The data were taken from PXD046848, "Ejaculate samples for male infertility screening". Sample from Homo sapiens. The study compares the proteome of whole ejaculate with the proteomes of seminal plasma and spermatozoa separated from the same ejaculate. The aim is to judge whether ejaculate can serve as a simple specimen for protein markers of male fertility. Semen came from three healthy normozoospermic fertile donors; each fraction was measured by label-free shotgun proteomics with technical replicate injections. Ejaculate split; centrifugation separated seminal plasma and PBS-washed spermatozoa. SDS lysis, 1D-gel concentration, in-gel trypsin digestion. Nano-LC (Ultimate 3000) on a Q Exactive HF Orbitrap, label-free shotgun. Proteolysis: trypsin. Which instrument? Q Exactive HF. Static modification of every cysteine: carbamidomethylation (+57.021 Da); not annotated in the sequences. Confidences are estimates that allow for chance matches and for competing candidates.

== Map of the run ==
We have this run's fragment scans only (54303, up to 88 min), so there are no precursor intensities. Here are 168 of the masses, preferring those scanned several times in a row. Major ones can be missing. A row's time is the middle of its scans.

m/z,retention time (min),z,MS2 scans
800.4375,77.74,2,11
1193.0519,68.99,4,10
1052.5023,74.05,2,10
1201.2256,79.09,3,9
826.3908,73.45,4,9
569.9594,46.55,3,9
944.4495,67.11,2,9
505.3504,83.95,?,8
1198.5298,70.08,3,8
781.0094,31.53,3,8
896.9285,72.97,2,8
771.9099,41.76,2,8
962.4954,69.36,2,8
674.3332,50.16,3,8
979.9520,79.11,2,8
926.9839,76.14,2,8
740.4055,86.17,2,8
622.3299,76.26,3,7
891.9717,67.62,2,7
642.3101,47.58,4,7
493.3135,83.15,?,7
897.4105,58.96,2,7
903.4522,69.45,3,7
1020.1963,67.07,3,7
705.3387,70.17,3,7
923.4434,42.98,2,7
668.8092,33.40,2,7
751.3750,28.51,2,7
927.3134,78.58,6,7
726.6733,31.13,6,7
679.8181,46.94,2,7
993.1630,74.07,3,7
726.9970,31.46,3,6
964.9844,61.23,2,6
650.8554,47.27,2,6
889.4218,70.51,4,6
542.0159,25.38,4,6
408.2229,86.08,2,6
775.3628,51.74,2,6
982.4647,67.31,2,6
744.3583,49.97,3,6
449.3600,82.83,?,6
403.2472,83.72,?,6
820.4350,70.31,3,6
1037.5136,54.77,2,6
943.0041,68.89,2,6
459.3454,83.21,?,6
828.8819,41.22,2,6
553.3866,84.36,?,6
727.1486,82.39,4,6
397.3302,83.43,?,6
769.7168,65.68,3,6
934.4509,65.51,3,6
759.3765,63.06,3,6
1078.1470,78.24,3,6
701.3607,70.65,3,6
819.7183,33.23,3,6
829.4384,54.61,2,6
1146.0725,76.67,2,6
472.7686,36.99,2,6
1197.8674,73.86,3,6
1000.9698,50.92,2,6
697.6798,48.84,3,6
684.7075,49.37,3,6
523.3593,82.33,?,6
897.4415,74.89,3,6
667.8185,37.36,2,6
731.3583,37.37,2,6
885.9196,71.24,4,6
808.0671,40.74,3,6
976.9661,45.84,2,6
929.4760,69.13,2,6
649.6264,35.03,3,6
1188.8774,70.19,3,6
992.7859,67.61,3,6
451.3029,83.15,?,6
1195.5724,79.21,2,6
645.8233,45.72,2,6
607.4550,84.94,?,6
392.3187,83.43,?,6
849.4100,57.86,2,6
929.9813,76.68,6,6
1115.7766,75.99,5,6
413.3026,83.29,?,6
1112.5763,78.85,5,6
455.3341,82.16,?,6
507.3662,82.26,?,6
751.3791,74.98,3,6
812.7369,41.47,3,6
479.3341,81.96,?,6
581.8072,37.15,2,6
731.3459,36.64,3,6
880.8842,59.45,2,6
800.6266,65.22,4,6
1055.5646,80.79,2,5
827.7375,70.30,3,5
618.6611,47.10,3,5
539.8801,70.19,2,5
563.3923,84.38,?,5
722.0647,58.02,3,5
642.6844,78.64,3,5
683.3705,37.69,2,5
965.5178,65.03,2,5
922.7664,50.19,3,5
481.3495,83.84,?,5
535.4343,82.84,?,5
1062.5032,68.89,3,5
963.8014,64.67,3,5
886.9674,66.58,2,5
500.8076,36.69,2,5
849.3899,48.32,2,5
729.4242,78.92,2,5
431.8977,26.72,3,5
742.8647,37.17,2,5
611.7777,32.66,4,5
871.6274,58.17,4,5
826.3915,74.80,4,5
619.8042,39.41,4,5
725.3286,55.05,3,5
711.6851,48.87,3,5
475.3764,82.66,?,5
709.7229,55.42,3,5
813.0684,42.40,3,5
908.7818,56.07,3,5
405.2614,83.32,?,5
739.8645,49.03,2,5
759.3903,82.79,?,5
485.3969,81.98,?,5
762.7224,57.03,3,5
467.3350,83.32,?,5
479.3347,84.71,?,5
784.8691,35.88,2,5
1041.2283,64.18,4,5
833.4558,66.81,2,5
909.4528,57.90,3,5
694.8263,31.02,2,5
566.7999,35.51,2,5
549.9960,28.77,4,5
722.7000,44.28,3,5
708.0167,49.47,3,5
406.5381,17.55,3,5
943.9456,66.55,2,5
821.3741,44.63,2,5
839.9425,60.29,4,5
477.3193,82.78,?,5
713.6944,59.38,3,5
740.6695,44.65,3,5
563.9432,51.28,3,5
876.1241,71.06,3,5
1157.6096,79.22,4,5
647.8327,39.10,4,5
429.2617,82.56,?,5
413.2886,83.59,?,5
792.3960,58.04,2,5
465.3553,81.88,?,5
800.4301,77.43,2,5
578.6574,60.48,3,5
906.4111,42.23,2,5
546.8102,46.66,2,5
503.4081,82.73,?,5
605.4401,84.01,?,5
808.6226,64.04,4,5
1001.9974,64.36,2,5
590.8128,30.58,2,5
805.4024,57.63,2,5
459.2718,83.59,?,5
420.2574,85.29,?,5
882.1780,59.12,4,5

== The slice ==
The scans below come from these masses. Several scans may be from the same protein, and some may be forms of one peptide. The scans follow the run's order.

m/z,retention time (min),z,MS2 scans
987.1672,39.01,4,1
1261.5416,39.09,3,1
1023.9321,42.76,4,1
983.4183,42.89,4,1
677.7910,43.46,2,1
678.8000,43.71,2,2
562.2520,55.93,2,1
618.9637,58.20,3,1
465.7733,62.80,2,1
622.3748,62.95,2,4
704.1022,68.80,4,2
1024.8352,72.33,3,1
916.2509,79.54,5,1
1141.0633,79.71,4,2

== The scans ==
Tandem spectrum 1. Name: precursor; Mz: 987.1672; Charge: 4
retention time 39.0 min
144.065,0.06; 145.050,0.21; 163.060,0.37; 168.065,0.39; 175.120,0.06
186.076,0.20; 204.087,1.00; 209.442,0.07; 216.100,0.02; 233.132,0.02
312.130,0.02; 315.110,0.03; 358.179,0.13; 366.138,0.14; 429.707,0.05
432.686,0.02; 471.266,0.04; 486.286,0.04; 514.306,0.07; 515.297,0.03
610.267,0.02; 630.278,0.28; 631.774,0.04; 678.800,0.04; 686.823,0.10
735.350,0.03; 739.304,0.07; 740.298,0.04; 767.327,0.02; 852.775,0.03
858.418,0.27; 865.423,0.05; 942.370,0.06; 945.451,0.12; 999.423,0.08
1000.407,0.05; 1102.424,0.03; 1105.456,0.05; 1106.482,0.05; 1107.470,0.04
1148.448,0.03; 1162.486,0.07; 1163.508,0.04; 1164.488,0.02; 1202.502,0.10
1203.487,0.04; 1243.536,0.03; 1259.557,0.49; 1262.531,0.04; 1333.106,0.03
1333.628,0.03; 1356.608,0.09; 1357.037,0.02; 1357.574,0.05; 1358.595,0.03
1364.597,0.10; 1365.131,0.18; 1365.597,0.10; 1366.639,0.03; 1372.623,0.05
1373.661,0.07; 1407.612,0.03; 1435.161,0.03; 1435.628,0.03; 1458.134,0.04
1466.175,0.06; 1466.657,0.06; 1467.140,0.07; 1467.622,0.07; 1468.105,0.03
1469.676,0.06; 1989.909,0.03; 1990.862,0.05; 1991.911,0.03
Proposed peptides:
1) N[Glycan:HexNAc2Hex5]ETQHEPYPLM[Oxidation]LPGCSPSCPLER at M+1	very likely
From: Prostatic acid phosphatase (ACP3, P15309)
Peak assignments: y1 = 175.120, y4 = 514.306, y7 = 858.418, y7++ = 429.707, y8 = 945.451, y9 = 1105.456, y10 = 1162.486, y11 = 1259.557, y11++ = 630.278, y12 = 1372.623, y12++ = 686.823, y15++ = 865.423, y17 = 1989.909, b5 = 610.267, b6 = 739.304, b8 = 999.423, b11 = 1356.608, b11++ = 678.800, b12 = 1469.676, b12++ = 735.350, a2 = 216.100, HexNAc fragment oxonium = 144.065, HexNAc-2H2O oxonium = 168.065, HexNAc-H2O oxonium = 186.076, HexNAc oxonium = 204.087, HexHexNAc oxonium = 366.138, Y0++ = 1364.597, Y1++ = 1466.175, PYP internal = 358.179, PYPL internal = 471.266

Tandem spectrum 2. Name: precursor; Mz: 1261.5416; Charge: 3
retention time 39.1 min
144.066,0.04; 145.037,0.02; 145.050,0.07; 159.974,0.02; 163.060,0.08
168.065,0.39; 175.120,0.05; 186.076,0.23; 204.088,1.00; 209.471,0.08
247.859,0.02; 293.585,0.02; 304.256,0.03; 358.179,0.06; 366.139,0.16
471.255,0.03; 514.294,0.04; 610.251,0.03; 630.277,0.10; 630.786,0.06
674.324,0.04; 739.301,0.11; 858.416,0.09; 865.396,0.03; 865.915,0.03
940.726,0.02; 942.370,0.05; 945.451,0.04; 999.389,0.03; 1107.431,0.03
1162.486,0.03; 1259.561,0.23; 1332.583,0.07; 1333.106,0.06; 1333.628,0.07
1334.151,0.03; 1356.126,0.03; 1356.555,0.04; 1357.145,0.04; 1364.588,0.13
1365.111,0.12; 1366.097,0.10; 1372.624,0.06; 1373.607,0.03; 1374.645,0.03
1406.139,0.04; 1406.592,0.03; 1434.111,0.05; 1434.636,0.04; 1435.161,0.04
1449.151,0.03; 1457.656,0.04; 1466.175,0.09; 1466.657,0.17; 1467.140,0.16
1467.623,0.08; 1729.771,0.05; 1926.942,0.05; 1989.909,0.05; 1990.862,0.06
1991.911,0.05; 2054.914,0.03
Proposed peptides:
1) N[Glycan:HexNAc2Hex4]ETQHEPYPLM[Oxidation]LPGCSPSCPLER	very likely
From: Prostatic acid phosphatase (ACP3, P15309)
Peak assignments: y1 = 175.120, y4 = 514.294, y5 = 674.324, y7 = 858.416, y8 = 945.451, y10 = 1162.486, y11 = 1259.561, y11++ = 630.277, y12 = 1372.624, y15++ = 865.396, y17 = 1989.909, b5 = 610.251, b6 = 739.301, b18 = 2054.914, HexNAc fragment oxonium = 144.066, HexNAc-2H2O oxonium = 168.065, HexNAc-H2O oxonium = 186.076, HexNAc oxonium = 204.088, HexHexNAc oxonium = 366.139, Y0++ = 1364.588, Y1++ = 1466.175, Y4++ = 1729.771, PLM[Oxidation] internal = 358.179, PYPL internal = 471.255

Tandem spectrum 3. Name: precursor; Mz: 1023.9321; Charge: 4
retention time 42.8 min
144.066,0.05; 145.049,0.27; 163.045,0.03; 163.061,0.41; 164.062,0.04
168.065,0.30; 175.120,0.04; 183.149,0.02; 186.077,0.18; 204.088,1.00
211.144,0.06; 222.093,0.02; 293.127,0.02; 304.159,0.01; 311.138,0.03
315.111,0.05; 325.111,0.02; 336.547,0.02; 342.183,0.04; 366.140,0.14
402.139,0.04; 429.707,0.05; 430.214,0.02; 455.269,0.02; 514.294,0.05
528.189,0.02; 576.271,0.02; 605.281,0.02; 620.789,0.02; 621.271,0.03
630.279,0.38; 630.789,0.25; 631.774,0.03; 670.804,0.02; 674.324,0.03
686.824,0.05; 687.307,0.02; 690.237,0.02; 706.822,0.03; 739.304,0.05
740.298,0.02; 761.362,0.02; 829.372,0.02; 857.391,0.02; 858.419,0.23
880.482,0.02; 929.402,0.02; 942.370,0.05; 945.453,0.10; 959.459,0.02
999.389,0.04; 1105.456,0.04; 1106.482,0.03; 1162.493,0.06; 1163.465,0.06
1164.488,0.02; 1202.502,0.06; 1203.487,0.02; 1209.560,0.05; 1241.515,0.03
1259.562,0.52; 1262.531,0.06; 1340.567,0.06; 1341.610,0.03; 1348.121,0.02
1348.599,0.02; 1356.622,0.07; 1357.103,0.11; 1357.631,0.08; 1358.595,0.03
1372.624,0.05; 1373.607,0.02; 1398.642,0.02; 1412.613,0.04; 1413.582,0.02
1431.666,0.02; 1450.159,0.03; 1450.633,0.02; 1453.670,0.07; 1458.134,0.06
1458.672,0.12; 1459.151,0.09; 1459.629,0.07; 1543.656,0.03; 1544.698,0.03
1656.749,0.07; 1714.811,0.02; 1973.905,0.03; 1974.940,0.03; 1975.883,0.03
Proposed peptides:
1) N[Glycan:HexNAc2Hex6]ETQHEPYPLMLPGCSPSCPLER at M+2	very likely
From: Prostatic acid phosphatase (ACP3, P15309)
Peak assignments: y1 = 175.120, y2 = 304.159, y4 = 514.294, y5 = 674.324, y6 = 761.362, y7 = 858.419, y7++ = 429.707, y8 = 945.453, y9 = 1105.456, y10 = 1162.493, y11 = 1259.562, y11++ = 630.279, y12 = 1372.624, y12++ = 686.824, y17 = 1973.905, b6 = 739.304, b10 = 1209.560, b10++ = 605.281, b11++ = 670.804, b12 = 1453.670, y11-H2O++ = 621.271, HexNAc fragment oxonium = 144.066, HexNAc-2H2O oxonium = 168.065, HexNAc-H2O oxonium = 186.077, HexNAc oxonium = 204.088, HexHexNAc oxonium = 366.140, Hex2HexNAc oxonium = 528.189, Y0++ = 1356.622, Y1++ = 1458.134, PL-CO internal = 183.149, PL internal = 211.144, PGC internal = 315.111, PLM internal = 342.183, PLML internal = 455.269

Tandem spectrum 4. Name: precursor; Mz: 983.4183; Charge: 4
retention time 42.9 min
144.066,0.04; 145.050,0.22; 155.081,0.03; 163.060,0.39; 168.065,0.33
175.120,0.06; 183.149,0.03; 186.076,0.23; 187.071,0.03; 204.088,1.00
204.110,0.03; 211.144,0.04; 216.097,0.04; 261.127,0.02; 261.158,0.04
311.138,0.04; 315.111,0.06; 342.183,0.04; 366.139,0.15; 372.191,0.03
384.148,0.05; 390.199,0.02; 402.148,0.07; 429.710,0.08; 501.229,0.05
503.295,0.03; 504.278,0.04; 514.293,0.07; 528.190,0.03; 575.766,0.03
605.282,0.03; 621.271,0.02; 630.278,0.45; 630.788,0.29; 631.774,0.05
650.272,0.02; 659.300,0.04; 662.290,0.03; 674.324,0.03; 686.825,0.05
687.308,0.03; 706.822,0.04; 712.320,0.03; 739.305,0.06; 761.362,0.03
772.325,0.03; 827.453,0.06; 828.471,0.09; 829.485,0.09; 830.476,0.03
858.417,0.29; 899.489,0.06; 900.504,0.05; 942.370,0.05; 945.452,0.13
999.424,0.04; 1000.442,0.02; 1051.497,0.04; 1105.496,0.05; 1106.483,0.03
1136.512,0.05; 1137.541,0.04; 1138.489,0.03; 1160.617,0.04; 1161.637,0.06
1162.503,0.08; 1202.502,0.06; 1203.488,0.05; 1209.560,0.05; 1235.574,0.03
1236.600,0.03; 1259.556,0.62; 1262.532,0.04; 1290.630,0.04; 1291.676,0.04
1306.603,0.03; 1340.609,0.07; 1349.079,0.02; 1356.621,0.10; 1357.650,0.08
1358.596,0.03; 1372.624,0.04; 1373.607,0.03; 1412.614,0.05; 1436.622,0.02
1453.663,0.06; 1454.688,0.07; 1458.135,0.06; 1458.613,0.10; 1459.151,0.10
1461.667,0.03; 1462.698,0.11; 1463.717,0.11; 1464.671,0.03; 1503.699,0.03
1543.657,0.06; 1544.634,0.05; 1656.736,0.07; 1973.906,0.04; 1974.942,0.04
Proposed peptides:
1) N[Glycan:HexNAc2Hex5]ETQHEPYPLMLPGCSPSCPLER at M+2	very likely
From: Prostatic acid phosphatase (ACP3, P15309)
Peak assignments: y1 = 175.120, y4 = 514.293, y5 = 674.324, y6 = 761.362, y7 = 858.417, y7++ = 429.710, y8 = 945.452, y9 = 1105.496, y10 = 1162.503, y11 = 1259.556, y11++ = 630.278, y12 = 1372.624, y12++ = 686.825, y13 = 1503.699, y17 = 1973.906, b6 = 739.305, b8 = 999.424, b10 = 1209.560, b10++ = 605.282, b11 = 1340.609, b12 = 1453.663, y11-H2O++ = 621.271, b11-NH3++ = 662.290, a2 = 216.097, HexNAc fragment oxonium = 144.066, HexNAc-2H2O oxonium = 168.065, HexNAc-H2O oxonium = 186.076, HexNAc oxonium = 204.088, HexHexNAc oxonium = 366.139, Hex2HexNAc oxonium = 528.190, Y0++ = 1356.621, Y1++ = 1458.135, PG internal = 155.081, PL-CO internal = 183.149, PL internal = 211.144, PY internal = 261.127, PGC internal = 315.111, PLM internal = 342.183, PGCS internal = 402.148

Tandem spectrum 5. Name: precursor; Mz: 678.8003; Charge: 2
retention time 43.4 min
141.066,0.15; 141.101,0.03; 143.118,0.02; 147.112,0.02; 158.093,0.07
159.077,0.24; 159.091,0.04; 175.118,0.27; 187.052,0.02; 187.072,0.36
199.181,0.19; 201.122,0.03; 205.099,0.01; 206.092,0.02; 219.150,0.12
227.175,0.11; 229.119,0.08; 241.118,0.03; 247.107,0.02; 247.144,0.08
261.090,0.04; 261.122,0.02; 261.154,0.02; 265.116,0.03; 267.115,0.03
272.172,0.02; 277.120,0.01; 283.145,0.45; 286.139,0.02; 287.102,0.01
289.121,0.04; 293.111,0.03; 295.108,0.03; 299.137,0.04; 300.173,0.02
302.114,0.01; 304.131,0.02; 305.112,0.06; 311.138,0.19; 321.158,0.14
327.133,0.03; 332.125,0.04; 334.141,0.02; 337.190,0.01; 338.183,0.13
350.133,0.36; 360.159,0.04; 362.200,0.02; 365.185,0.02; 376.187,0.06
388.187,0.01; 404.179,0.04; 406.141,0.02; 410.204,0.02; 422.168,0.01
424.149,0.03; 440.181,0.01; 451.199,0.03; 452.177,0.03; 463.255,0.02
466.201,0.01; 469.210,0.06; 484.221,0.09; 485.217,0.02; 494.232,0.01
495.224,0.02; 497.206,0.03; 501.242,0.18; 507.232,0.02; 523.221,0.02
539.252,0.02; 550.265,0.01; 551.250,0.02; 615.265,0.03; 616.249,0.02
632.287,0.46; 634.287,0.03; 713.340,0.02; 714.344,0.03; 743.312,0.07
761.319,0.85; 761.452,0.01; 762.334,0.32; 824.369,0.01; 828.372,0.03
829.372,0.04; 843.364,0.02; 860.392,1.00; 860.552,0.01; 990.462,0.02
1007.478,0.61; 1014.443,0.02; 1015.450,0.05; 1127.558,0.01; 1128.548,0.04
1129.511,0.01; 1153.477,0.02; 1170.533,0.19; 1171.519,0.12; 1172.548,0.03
Proposed peptides:
1) GEYFVEMYYR	near certain
From: Prostatic acid phosphatase (ACP3, P15309)
Peak assignments: y1 = 175.118, y2 = 338.183, y3 = 501.242, y4 = 632.287, y5 = 761.319, y6 = 860.392, y7 = 1007.478, y8 = 1170.533, b2 = 187.072, b3 = 350.133, b4 = 497.206, y1-NH3 = 158.093, y2-NH3 = 321.158, y3-NH3 = 484.221, y4-NH3 = 615.265, y5-H2O = 743.312, y6-NH3 = 843.364, y7-H2O++ = 495.224, b3-H2O = 332.125, a2 = 159.077, a4 = 469.210, VE-CO internal = 201.122, FV-CO internal = 219.150, VE internal = 229.119, FV internal = 247.144, EM internal = 261.090, YF-CO internal = 283.145, YY-CO internal = 299.137, YF internal = 311.138, YY internal = 327.133, VEM internal = 360.159, FVE internal = 376.187, EYF internal = 440.181, FVEM internal = 507.232, VEMY internal = 523.221, EYFV internal = 539.252

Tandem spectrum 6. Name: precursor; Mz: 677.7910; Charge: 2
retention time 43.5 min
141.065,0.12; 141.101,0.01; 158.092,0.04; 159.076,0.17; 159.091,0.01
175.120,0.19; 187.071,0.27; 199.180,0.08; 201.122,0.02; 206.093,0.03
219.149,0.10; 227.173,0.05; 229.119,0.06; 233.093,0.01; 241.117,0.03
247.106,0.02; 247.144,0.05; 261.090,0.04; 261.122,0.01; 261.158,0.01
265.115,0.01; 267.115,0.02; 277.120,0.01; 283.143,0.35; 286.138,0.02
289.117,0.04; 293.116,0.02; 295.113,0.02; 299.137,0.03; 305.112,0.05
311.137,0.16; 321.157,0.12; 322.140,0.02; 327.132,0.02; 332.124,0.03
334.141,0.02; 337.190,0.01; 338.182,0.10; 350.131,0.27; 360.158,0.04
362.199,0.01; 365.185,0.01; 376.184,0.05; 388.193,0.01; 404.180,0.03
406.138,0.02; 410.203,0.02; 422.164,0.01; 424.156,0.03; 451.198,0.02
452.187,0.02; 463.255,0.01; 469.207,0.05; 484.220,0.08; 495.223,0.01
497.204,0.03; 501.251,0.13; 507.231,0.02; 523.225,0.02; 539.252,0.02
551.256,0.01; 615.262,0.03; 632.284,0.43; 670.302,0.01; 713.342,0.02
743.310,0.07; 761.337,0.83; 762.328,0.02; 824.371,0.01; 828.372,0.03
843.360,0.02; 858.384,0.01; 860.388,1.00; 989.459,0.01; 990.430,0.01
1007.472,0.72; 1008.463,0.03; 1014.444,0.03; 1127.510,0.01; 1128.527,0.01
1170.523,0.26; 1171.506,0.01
Compared with scan 5, the neutral mass is about 2.02 Da lighter. Recurring here: that scan's b2, b3, b4, y1, y2 and y3. Moved by the same mass: scan 5's y6 to 858.384.
Proposed peptides:
1) GEYFVE[Dehydrated]M[Oxidation]YYR	very likely
From: Prostatic acid phosphatase (ACP3, P15309)
Peak assignments: y1 = 175.120, y2 = 338.182, y3 = 501.251, y6 = 858.384, b2 = 187.071, b3 = 350.131, b4 = 497.204, y1-NH3 = 158.092, y2-NH3 = 321.157, y3-NH3 = 484.220, b3-H2O = 332.124, a2 = 159.076, a3 = 322.140, a4 = 469.207, EYFV internal = 539.252

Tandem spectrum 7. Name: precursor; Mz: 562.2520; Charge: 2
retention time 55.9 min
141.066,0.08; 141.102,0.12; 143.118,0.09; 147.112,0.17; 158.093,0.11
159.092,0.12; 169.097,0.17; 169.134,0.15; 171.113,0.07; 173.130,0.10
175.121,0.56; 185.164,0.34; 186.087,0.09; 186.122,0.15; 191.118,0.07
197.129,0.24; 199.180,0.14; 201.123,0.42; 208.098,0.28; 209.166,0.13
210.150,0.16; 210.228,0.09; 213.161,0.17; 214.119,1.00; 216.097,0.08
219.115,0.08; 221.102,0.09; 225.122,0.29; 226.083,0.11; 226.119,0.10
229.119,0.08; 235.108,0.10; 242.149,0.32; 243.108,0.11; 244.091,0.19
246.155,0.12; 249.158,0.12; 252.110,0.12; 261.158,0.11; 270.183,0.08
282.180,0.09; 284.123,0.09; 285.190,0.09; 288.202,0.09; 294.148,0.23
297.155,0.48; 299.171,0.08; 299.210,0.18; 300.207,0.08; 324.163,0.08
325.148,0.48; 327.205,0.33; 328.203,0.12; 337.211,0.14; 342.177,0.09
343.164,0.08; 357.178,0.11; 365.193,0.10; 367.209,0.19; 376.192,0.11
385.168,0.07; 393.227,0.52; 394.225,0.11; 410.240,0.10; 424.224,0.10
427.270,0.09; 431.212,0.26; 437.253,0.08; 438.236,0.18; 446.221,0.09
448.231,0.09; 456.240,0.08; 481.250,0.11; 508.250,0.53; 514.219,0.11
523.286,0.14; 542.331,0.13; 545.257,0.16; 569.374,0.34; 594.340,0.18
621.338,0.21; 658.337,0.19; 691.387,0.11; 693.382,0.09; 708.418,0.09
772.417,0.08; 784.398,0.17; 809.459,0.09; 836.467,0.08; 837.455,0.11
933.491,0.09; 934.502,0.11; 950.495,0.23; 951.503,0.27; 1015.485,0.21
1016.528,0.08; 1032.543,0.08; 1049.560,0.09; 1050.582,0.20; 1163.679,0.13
Proposed peptides: no reliable match

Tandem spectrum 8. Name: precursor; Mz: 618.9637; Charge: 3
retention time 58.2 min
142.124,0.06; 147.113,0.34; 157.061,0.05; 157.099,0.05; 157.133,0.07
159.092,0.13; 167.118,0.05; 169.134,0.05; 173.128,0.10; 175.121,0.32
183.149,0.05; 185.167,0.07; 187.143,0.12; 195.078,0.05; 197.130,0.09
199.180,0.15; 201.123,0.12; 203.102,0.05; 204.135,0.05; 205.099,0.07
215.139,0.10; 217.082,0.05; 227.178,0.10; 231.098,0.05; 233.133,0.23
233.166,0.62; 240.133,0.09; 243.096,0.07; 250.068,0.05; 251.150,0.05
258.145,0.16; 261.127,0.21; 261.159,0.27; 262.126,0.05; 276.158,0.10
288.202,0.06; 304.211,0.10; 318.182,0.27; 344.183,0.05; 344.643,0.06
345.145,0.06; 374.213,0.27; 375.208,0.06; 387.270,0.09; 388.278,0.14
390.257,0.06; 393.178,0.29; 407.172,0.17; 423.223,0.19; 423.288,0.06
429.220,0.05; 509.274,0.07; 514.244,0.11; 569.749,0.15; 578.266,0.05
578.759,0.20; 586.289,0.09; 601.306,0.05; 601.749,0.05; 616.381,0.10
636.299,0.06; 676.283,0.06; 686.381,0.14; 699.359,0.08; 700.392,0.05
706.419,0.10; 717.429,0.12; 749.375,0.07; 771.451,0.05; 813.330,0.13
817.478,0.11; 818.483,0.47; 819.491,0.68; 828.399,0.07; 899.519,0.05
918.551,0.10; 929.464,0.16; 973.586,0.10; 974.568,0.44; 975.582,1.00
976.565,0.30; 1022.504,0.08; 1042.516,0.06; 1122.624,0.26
Proposed peptides:
1) PPYASCHLTELYFEK	near certain
From: Prostatic acid phosphatase (ACP3, P15309)
Peak assignments: y1 = 147.113, y2 = 276.158, y3 = 423.223, y4 = 586.289, y5 = 699.359, y6 = 828.399, y7 = 929.464, b4 = 429.220, b6 = 676.283, b7 = 813.330, b7++ = 407.172, b9++ = 514.244, b10++ = 578.759, y2-H2O = 258.145, b10-H2O++ = 569.749, a2 = 167.118

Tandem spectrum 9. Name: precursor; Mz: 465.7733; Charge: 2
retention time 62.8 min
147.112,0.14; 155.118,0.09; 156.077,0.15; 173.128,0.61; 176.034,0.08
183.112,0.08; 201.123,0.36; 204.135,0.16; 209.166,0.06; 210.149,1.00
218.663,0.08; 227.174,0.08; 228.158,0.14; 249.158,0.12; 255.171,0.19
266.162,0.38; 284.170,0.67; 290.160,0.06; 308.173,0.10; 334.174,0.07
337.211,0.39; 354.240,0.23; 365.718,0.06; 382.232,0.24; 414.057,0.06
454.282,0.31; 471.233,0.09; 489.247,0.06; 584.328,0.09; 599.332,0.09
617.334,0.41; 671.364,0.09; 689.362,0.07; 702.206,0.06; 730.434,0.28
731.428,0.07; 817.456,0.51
Proposed peptides:
1) LSLYGIHK	near certain
From: Prostatic acid phosphatase (ACP3, P15309)
Peak assignments: y1 = 147.112, y2 = 284.170, y4 = 454.282, y5 = 617.334, y6 = 730.434, y6++ = 365.718, y7 = 817.456, b2 = 201.123, y2-H2O = 266.162, b2-H2O = 183.112, a2 = 173.128, GIH internal = 308.173, LYG internal = 334.174, YGIH internal = 471.233

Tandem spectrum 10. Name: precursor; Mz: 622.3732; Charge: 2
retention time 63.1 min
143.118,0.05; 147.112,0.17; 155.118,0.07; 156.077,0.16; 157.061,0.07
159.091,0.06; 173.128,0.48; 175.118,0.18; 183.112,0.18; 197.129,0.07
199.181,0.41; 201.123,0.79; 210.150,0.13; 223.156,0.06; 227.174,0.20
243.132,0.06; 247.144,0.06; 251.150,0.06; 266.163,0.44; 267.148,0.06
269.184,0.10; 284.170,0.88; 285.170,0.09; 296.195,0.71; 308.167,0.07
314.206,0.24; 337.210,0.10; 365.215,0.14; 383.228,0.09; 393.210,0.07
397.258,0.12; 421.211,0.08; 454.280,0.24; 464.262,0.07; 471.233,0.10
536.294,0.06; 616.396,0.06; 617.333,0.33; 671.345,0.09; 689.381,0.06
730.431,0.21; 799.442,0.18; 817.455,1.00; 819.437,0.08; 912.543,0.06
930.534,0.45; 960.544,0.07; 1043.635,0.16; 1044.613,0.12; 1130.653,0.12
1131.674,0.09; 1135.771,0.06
Compared with scan 9, this peptide measures about 313.20 Da heavier. The peaks in common include scan 9's b2, y1, y2, y4, y5, y6 and y7.
Proposed peptides:
1) LSLLSLYGIHK	near certain
From: Prostatic acid phosphatase (ACP3, P15309)
Peak assignments: y1 = 147.112, y2 = 284.170, y3 = 397.258, y4 = 454.280, y5 = 617.333, y6 = 730.431, y7 = 817.455, y8 = 930.534, y9 = 1043.635, y10 = 1130.653, b2 = 201.123, b3 = 314.206, y2-NH3 = 267.148, y7-H2O = 799.442, y8-H2O = 912.543, b2-H2O = 183.112, b3-H2O = 296.195, a2 = 173.128, LL-CO internal = 199.181, IH-CO internal = 223.156, LL internal = 227.174, IH internal = 251.150, YGIH internal = 471.233

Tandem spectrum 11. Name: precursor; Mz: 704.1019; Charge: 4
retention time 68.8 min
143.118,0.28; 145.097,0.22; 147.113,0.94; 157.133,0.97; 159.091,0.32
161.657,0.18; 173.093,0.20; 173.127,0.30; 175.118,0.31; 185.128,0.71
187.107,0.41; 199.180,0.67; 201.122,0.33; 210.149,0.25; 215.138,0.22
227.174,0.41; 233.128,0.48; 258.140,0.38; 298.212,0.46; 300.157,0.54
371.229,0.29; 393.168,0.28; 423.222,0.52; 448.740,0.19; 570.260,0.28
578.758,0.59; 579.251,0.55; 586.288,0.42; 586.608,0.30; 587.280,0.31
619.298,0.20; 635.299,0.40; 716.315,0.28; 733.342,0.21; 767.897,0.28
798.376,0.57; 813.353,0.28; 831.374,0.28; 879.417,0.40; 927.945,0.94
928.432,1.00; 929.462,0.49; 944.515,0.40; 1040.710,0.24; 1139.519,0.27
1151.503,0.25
Compared with scan 8, the neutral mass is about 958.51 Da heavier. Recurring here: scan 8's y1, y3, y4 and y7.
Proposed peptides:
1) ALDVYNGLLPPYASCHLTELYFEK	very likely
From: Prostatic acid phosphatase (ACP3, P15309)
Peak assignments: y1 = 147.113, y3 = 423.222, y4 = 586.288, y7 = 929.462, y14++ = 879.417, y14+++ = 586.608, y15++ = 927.945, b2 = 185.128, b3 = 300.157, b7 = 733.342, y2-H2O = 258.140, b7-NH3 = 716.315, a2 = 157.133

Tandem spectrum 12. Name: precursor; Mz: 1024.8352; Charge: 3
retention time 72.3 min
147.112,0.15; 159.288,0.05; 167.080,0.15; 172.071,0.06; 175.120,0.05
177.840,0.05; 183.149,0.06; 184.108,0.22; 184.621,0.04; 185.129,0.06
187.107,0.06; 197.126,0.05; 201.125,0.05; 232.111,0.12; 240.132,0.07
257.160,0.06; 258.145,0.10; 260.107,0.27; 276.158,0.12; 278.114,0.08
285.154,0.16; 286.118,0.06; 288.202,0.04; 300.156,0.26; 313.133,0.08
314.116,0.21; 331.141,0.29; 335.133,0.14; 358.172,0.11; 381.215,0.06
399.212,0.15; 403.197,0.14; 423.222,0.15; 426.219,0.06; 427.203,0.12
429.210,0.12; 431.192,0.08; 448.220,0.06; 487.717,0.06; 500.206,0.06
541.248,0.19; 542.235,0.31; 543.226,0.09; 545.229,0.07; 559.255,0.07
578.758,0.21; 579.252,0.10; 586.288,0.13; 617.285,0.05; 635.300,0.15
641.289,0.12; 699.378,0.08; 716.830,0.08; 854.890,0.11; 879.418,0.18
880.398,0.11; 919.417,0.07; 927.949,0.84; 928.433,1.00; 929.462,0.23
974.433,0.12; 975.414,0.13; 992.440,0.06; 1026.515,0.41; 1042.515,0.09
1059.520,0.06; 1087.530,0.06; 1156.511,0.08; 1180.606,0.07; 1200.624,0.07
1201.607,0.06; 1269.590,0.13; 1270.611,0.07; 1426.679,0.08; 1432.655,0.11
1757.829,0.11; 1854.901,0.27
Relative to scan 11, the neutral mass is about 259.11 Da heavier. Recurring here: that scan's y1, y3, y4, y7, y14++ and y15++. Moved by the same mass: that scan's b3 to 559.255 (b5 here), b7 to 992.440 (b9 here).
Proposed peptides:
1) QMALDVYNGLLPPYASCHLTELYFEK	near certain
From: Prostatic acid phosphatase (ACP3, P15309)
Peak assignments: y1 = 147.112, y2 = 276.158, y3 = 423.222, y4 = 586.288, y5 = 699.378, y7 = 929.462, y11 = 1426.679, y14 = 1757.829, y14++ = 879.418, y15 = 1854.901, y15++ = 927.949, b2 = 260.107, b3 = 331.141, b5 = 559.255, b9 = 992.440, y2-H2O = 258.145, y15-NH3++ = 919.417, b3-H2O = 313.133, b3-NH3 = 314.116, b4-H2O = 426.219, b4-NH3 = 427.203, b5-H2O = 541.248, b5-NH3 = 542.235, b6-NH3 = 641.289, b9-H2O = 974.433, b9-NH3 = 975.414, b10-H2O = 1087.530, b11-H2O = 1200.624, b11-NH3 = 1201.607, a2 = 232.111, NG internal = 172.071, AL internal = 185.129, YN internal = 278.114, NGL internal = 285.154, ALD internal = 300.156, YNG internal = 335.133, YNGL internal = 448.220

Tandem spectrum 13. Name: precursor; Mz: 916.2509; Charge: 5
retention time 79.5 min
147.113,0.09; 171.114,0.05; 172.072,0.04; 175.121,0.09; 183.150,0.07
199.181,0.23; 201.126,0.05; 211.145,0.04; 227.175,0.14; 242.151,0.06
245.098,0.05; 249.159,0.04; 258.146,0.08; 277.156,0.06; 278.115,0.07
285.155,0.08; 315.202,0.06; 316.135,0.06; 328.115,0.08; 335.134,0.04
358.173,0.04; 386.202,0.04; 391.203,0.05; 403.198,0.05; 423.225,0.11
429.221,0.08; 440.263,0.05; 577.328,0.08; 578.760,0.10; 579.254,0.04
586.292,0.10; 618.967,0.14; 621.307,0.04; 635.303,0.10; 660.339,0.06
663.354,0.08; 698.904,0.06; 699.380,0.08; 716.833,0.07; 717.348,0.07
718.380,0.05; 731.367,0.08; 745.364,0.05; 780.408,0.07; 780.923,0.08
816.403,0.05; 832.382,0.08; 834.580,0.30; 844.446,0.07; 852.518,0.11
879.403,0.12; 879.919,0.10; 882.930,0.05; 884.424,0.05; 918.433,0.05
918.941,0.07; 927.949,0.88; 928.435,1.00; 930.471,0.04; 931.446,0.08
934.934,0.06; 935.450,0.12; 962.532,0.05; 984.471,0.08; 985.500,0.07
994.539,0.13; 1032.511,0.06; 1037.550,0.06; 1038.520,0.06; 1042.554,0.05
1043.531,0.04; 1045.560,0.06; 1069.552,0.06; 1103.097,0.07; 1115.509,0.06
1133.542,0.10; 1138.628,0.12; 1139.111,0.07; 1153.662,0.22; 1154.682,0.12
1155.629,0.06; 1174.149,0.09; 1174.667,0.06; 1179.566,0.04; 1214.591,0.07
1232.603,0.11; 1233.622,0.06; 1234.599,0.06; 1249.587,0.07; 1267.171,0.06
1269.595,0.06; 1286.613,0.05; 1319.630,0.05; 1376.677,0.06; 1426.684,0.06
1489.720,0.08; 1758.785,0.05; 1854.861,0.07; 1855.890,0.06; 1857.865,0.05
Compared with scan 12, the neutral mass is about 1504.73 Da heavier. Shared peaks include that scan's y1, y3, y4, y5, y11, y14++ and y15++.
Proposed peptides:
1) LIMYSAHDTTVSGLQM[Oxidation]ALDVYNGLLPPYASCHLTELYFEK	near certain
From: Prostatic acid phosphatase (ACP3, P15309)
Peak assignments: y1 = 147.113, y3 = 423.225, y4 = 586.292, y5 = 699.380, y8 = 1042.554, y11 = 1426.684, y14++ = 879.403, y15 = 1854.861, y15++ = 927.949, y15+++ = 618.967, y16++ = 984.471, y18++ = 1069.552, b2 = 227.175, b7 = 816.403, b8 = 931.446, b10 = 1133.542, b11 = 1232.603, b12 = 1319.630, b13 = 1376.677, b14 = 1489.720, b14++ = 745.364, b16++ = 882.930, b17++ = 918.433, b19++ = 1032.511, y2-H2O = 258.146, y15-H2O++ = 918.941, b10-H2O = 1115.509, b11-H2O = 1214.591, a2 = 199.181, NGL internal = 285.155, YNG internal = 335.134

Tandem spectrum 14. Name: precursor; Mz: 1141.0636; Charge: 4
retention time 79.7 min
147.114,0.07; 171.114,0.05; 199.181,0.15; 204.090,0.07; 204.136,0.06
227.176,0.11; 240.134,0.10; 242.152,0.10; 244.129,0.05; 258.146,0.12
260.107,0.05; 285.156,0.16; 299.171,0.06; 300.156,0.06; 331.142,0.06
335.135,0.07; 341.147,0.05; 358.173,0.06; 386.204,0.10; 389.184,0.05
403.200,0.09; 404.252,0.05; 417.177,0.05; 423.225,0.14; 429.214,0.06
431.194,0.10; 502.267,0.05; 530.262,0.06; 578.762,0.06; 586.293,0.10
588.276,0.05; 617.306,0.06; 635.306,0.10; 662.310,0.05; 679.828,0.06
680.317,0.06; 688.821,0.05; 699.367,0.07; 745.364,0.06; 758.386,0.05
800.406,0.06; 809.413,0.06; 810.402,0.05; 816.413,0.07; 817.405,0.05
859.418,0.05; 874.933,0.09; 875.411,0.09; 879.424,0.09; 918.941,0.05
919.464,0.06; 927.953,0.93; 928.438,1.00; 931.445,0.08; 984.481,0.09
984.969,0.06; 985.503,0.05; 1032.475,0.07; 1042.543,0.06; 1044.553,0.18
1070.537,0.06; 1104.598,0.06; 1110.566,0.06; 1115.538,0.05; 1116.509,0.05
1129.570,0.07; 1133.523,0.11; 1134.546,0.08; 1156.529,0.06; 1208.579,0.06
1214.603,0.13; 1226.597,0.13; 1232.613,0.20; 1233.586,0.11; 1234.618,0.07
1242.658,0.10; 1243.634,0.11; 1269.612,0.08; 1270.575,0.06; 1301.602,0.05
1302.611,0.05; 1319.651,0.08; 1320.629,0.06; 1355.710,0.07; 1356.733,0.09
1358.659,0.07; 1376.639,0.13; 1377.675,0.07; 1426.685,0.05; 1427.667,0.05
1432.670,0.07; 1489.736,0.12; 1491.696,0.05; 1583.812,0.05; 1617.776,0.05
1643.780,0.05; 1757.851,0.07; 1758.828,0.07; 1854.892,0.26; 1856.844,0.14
Relative to scan 13, the neutral mass is about 15.99 Da lighter. Recurring here: that scan's y3, y4, y5, y8, y11, y15, y15++ and y16++. Moved by the same mass, divided by the ion's charge: scan 13's b16++ to 874.933.
Proposed peptides:
1) LIMYSAHDTTVSGLQMALDVYNGLLPPYASCHLTELYFEK	near certain
From: Prostatic acid phosphatase (ACP3, P15309)
Peak assignments: y1 = 147.114, y3 = 423.225, y4 = 586.293, y5 = 699.367, y8 = 1042.543, y11 = 1426.685, y14 = 1757.851, y14++ = 879.424, y15 = 1854.892, y15++ = 927.953, y16++ = 984.481, y29+++ = 1110.566, b2 = 227.176, b7 = 816.413, b8 = 931.445, b9 = 1032.475, b10 = 1133.523, b11 = 1232.613, b12 = 1319.651, b13 = 1376.639, b13++ = 688.821, b14 = 1489.736, b14++ = 745.364, b15 = 1617.776, b15++ = 809.413, b16++ = 874.933, y2-H2O = 258.146, y6-H2O = 810.402, y13-NH3 = 1643.780, y15-H2O++ = 918.941, b10-H2O = 1115.538, b11-H2O = 1214.603, b12-H2O = 1301.602, b13-H2O = 1358.659, b13-H2O++ = 679.828, b15-H2O++ = 800.406, a2 = 199.181, GL internal = 171.114, LQ internal = 242.152, VSG internal = 244.129, QM internal = 260.107, NGL internal = 285.156, GLQ internal = 299.171, ALD internal = 300.156, YNG internal = 335.135, SGLQ internal = 386.204, PPYA internal = 429.214, b12-H2O isotope = 1302.611

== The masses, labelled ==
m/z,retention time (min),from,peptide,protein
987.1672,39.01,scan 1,N[Glycan:HexNAc2Hex5]ETQHEPYPLM[Oxidation]LPGCSPSCPLER at M+1,ACP3
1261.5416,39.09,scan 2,N[Glycan:HexNAc2Hex4]ETQHEPYPLM[Oxidation]LPGCSPSCPLER,ACP3
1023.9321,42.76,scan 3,N[Glycan:HexNAc2Hex6]ETQHEPYPLMLPGCSPSCPLER at M+2,ACP3
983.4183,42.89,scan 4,N[Glycan:HexNAc2Hex5]ETQHEPYPLMLPGCSPSCPLER at M+2,ACP3
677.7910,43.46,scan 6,GEYFVE[Dehydrated]M[Oxidation]YYR,ACP3
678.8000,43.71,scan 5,GEYFVEMYYR,ACP3
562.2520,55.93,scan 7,not assigned,-
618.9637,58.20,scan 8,PPYASCHLTELYFEK,ACP3
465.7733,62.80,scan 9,LSLYGIHK,ACP3
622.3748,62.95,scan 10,LSLLSLYGIHK,ACP3
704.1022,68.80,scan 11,ALDVYNGLLPPYASCHLTELYFEK,ACP3
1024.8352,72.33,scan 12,QMALDVYNGLLPPYASCHLTELYFEK,ACP3
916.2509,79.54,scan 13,LIMYSAHDTTVSGLQM[Oxidation]ALDVYNGLLPPYASCHLTELYFEK,ACP3
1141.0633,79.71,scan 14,LIMYSAHDTTVSGLQMALDVYNGLLPPYASCHLTELYFEK,ACP3

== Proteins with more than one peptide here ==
- Scans 1, 2, 3, 4, 5, 6, 8, 9, 10, 11, 12, 13 and 14: 8 peptides of Prostatic acid phosphatase (ACP3, P15309). These scans cover residues 241-251 and 283-355 of its 386 residues.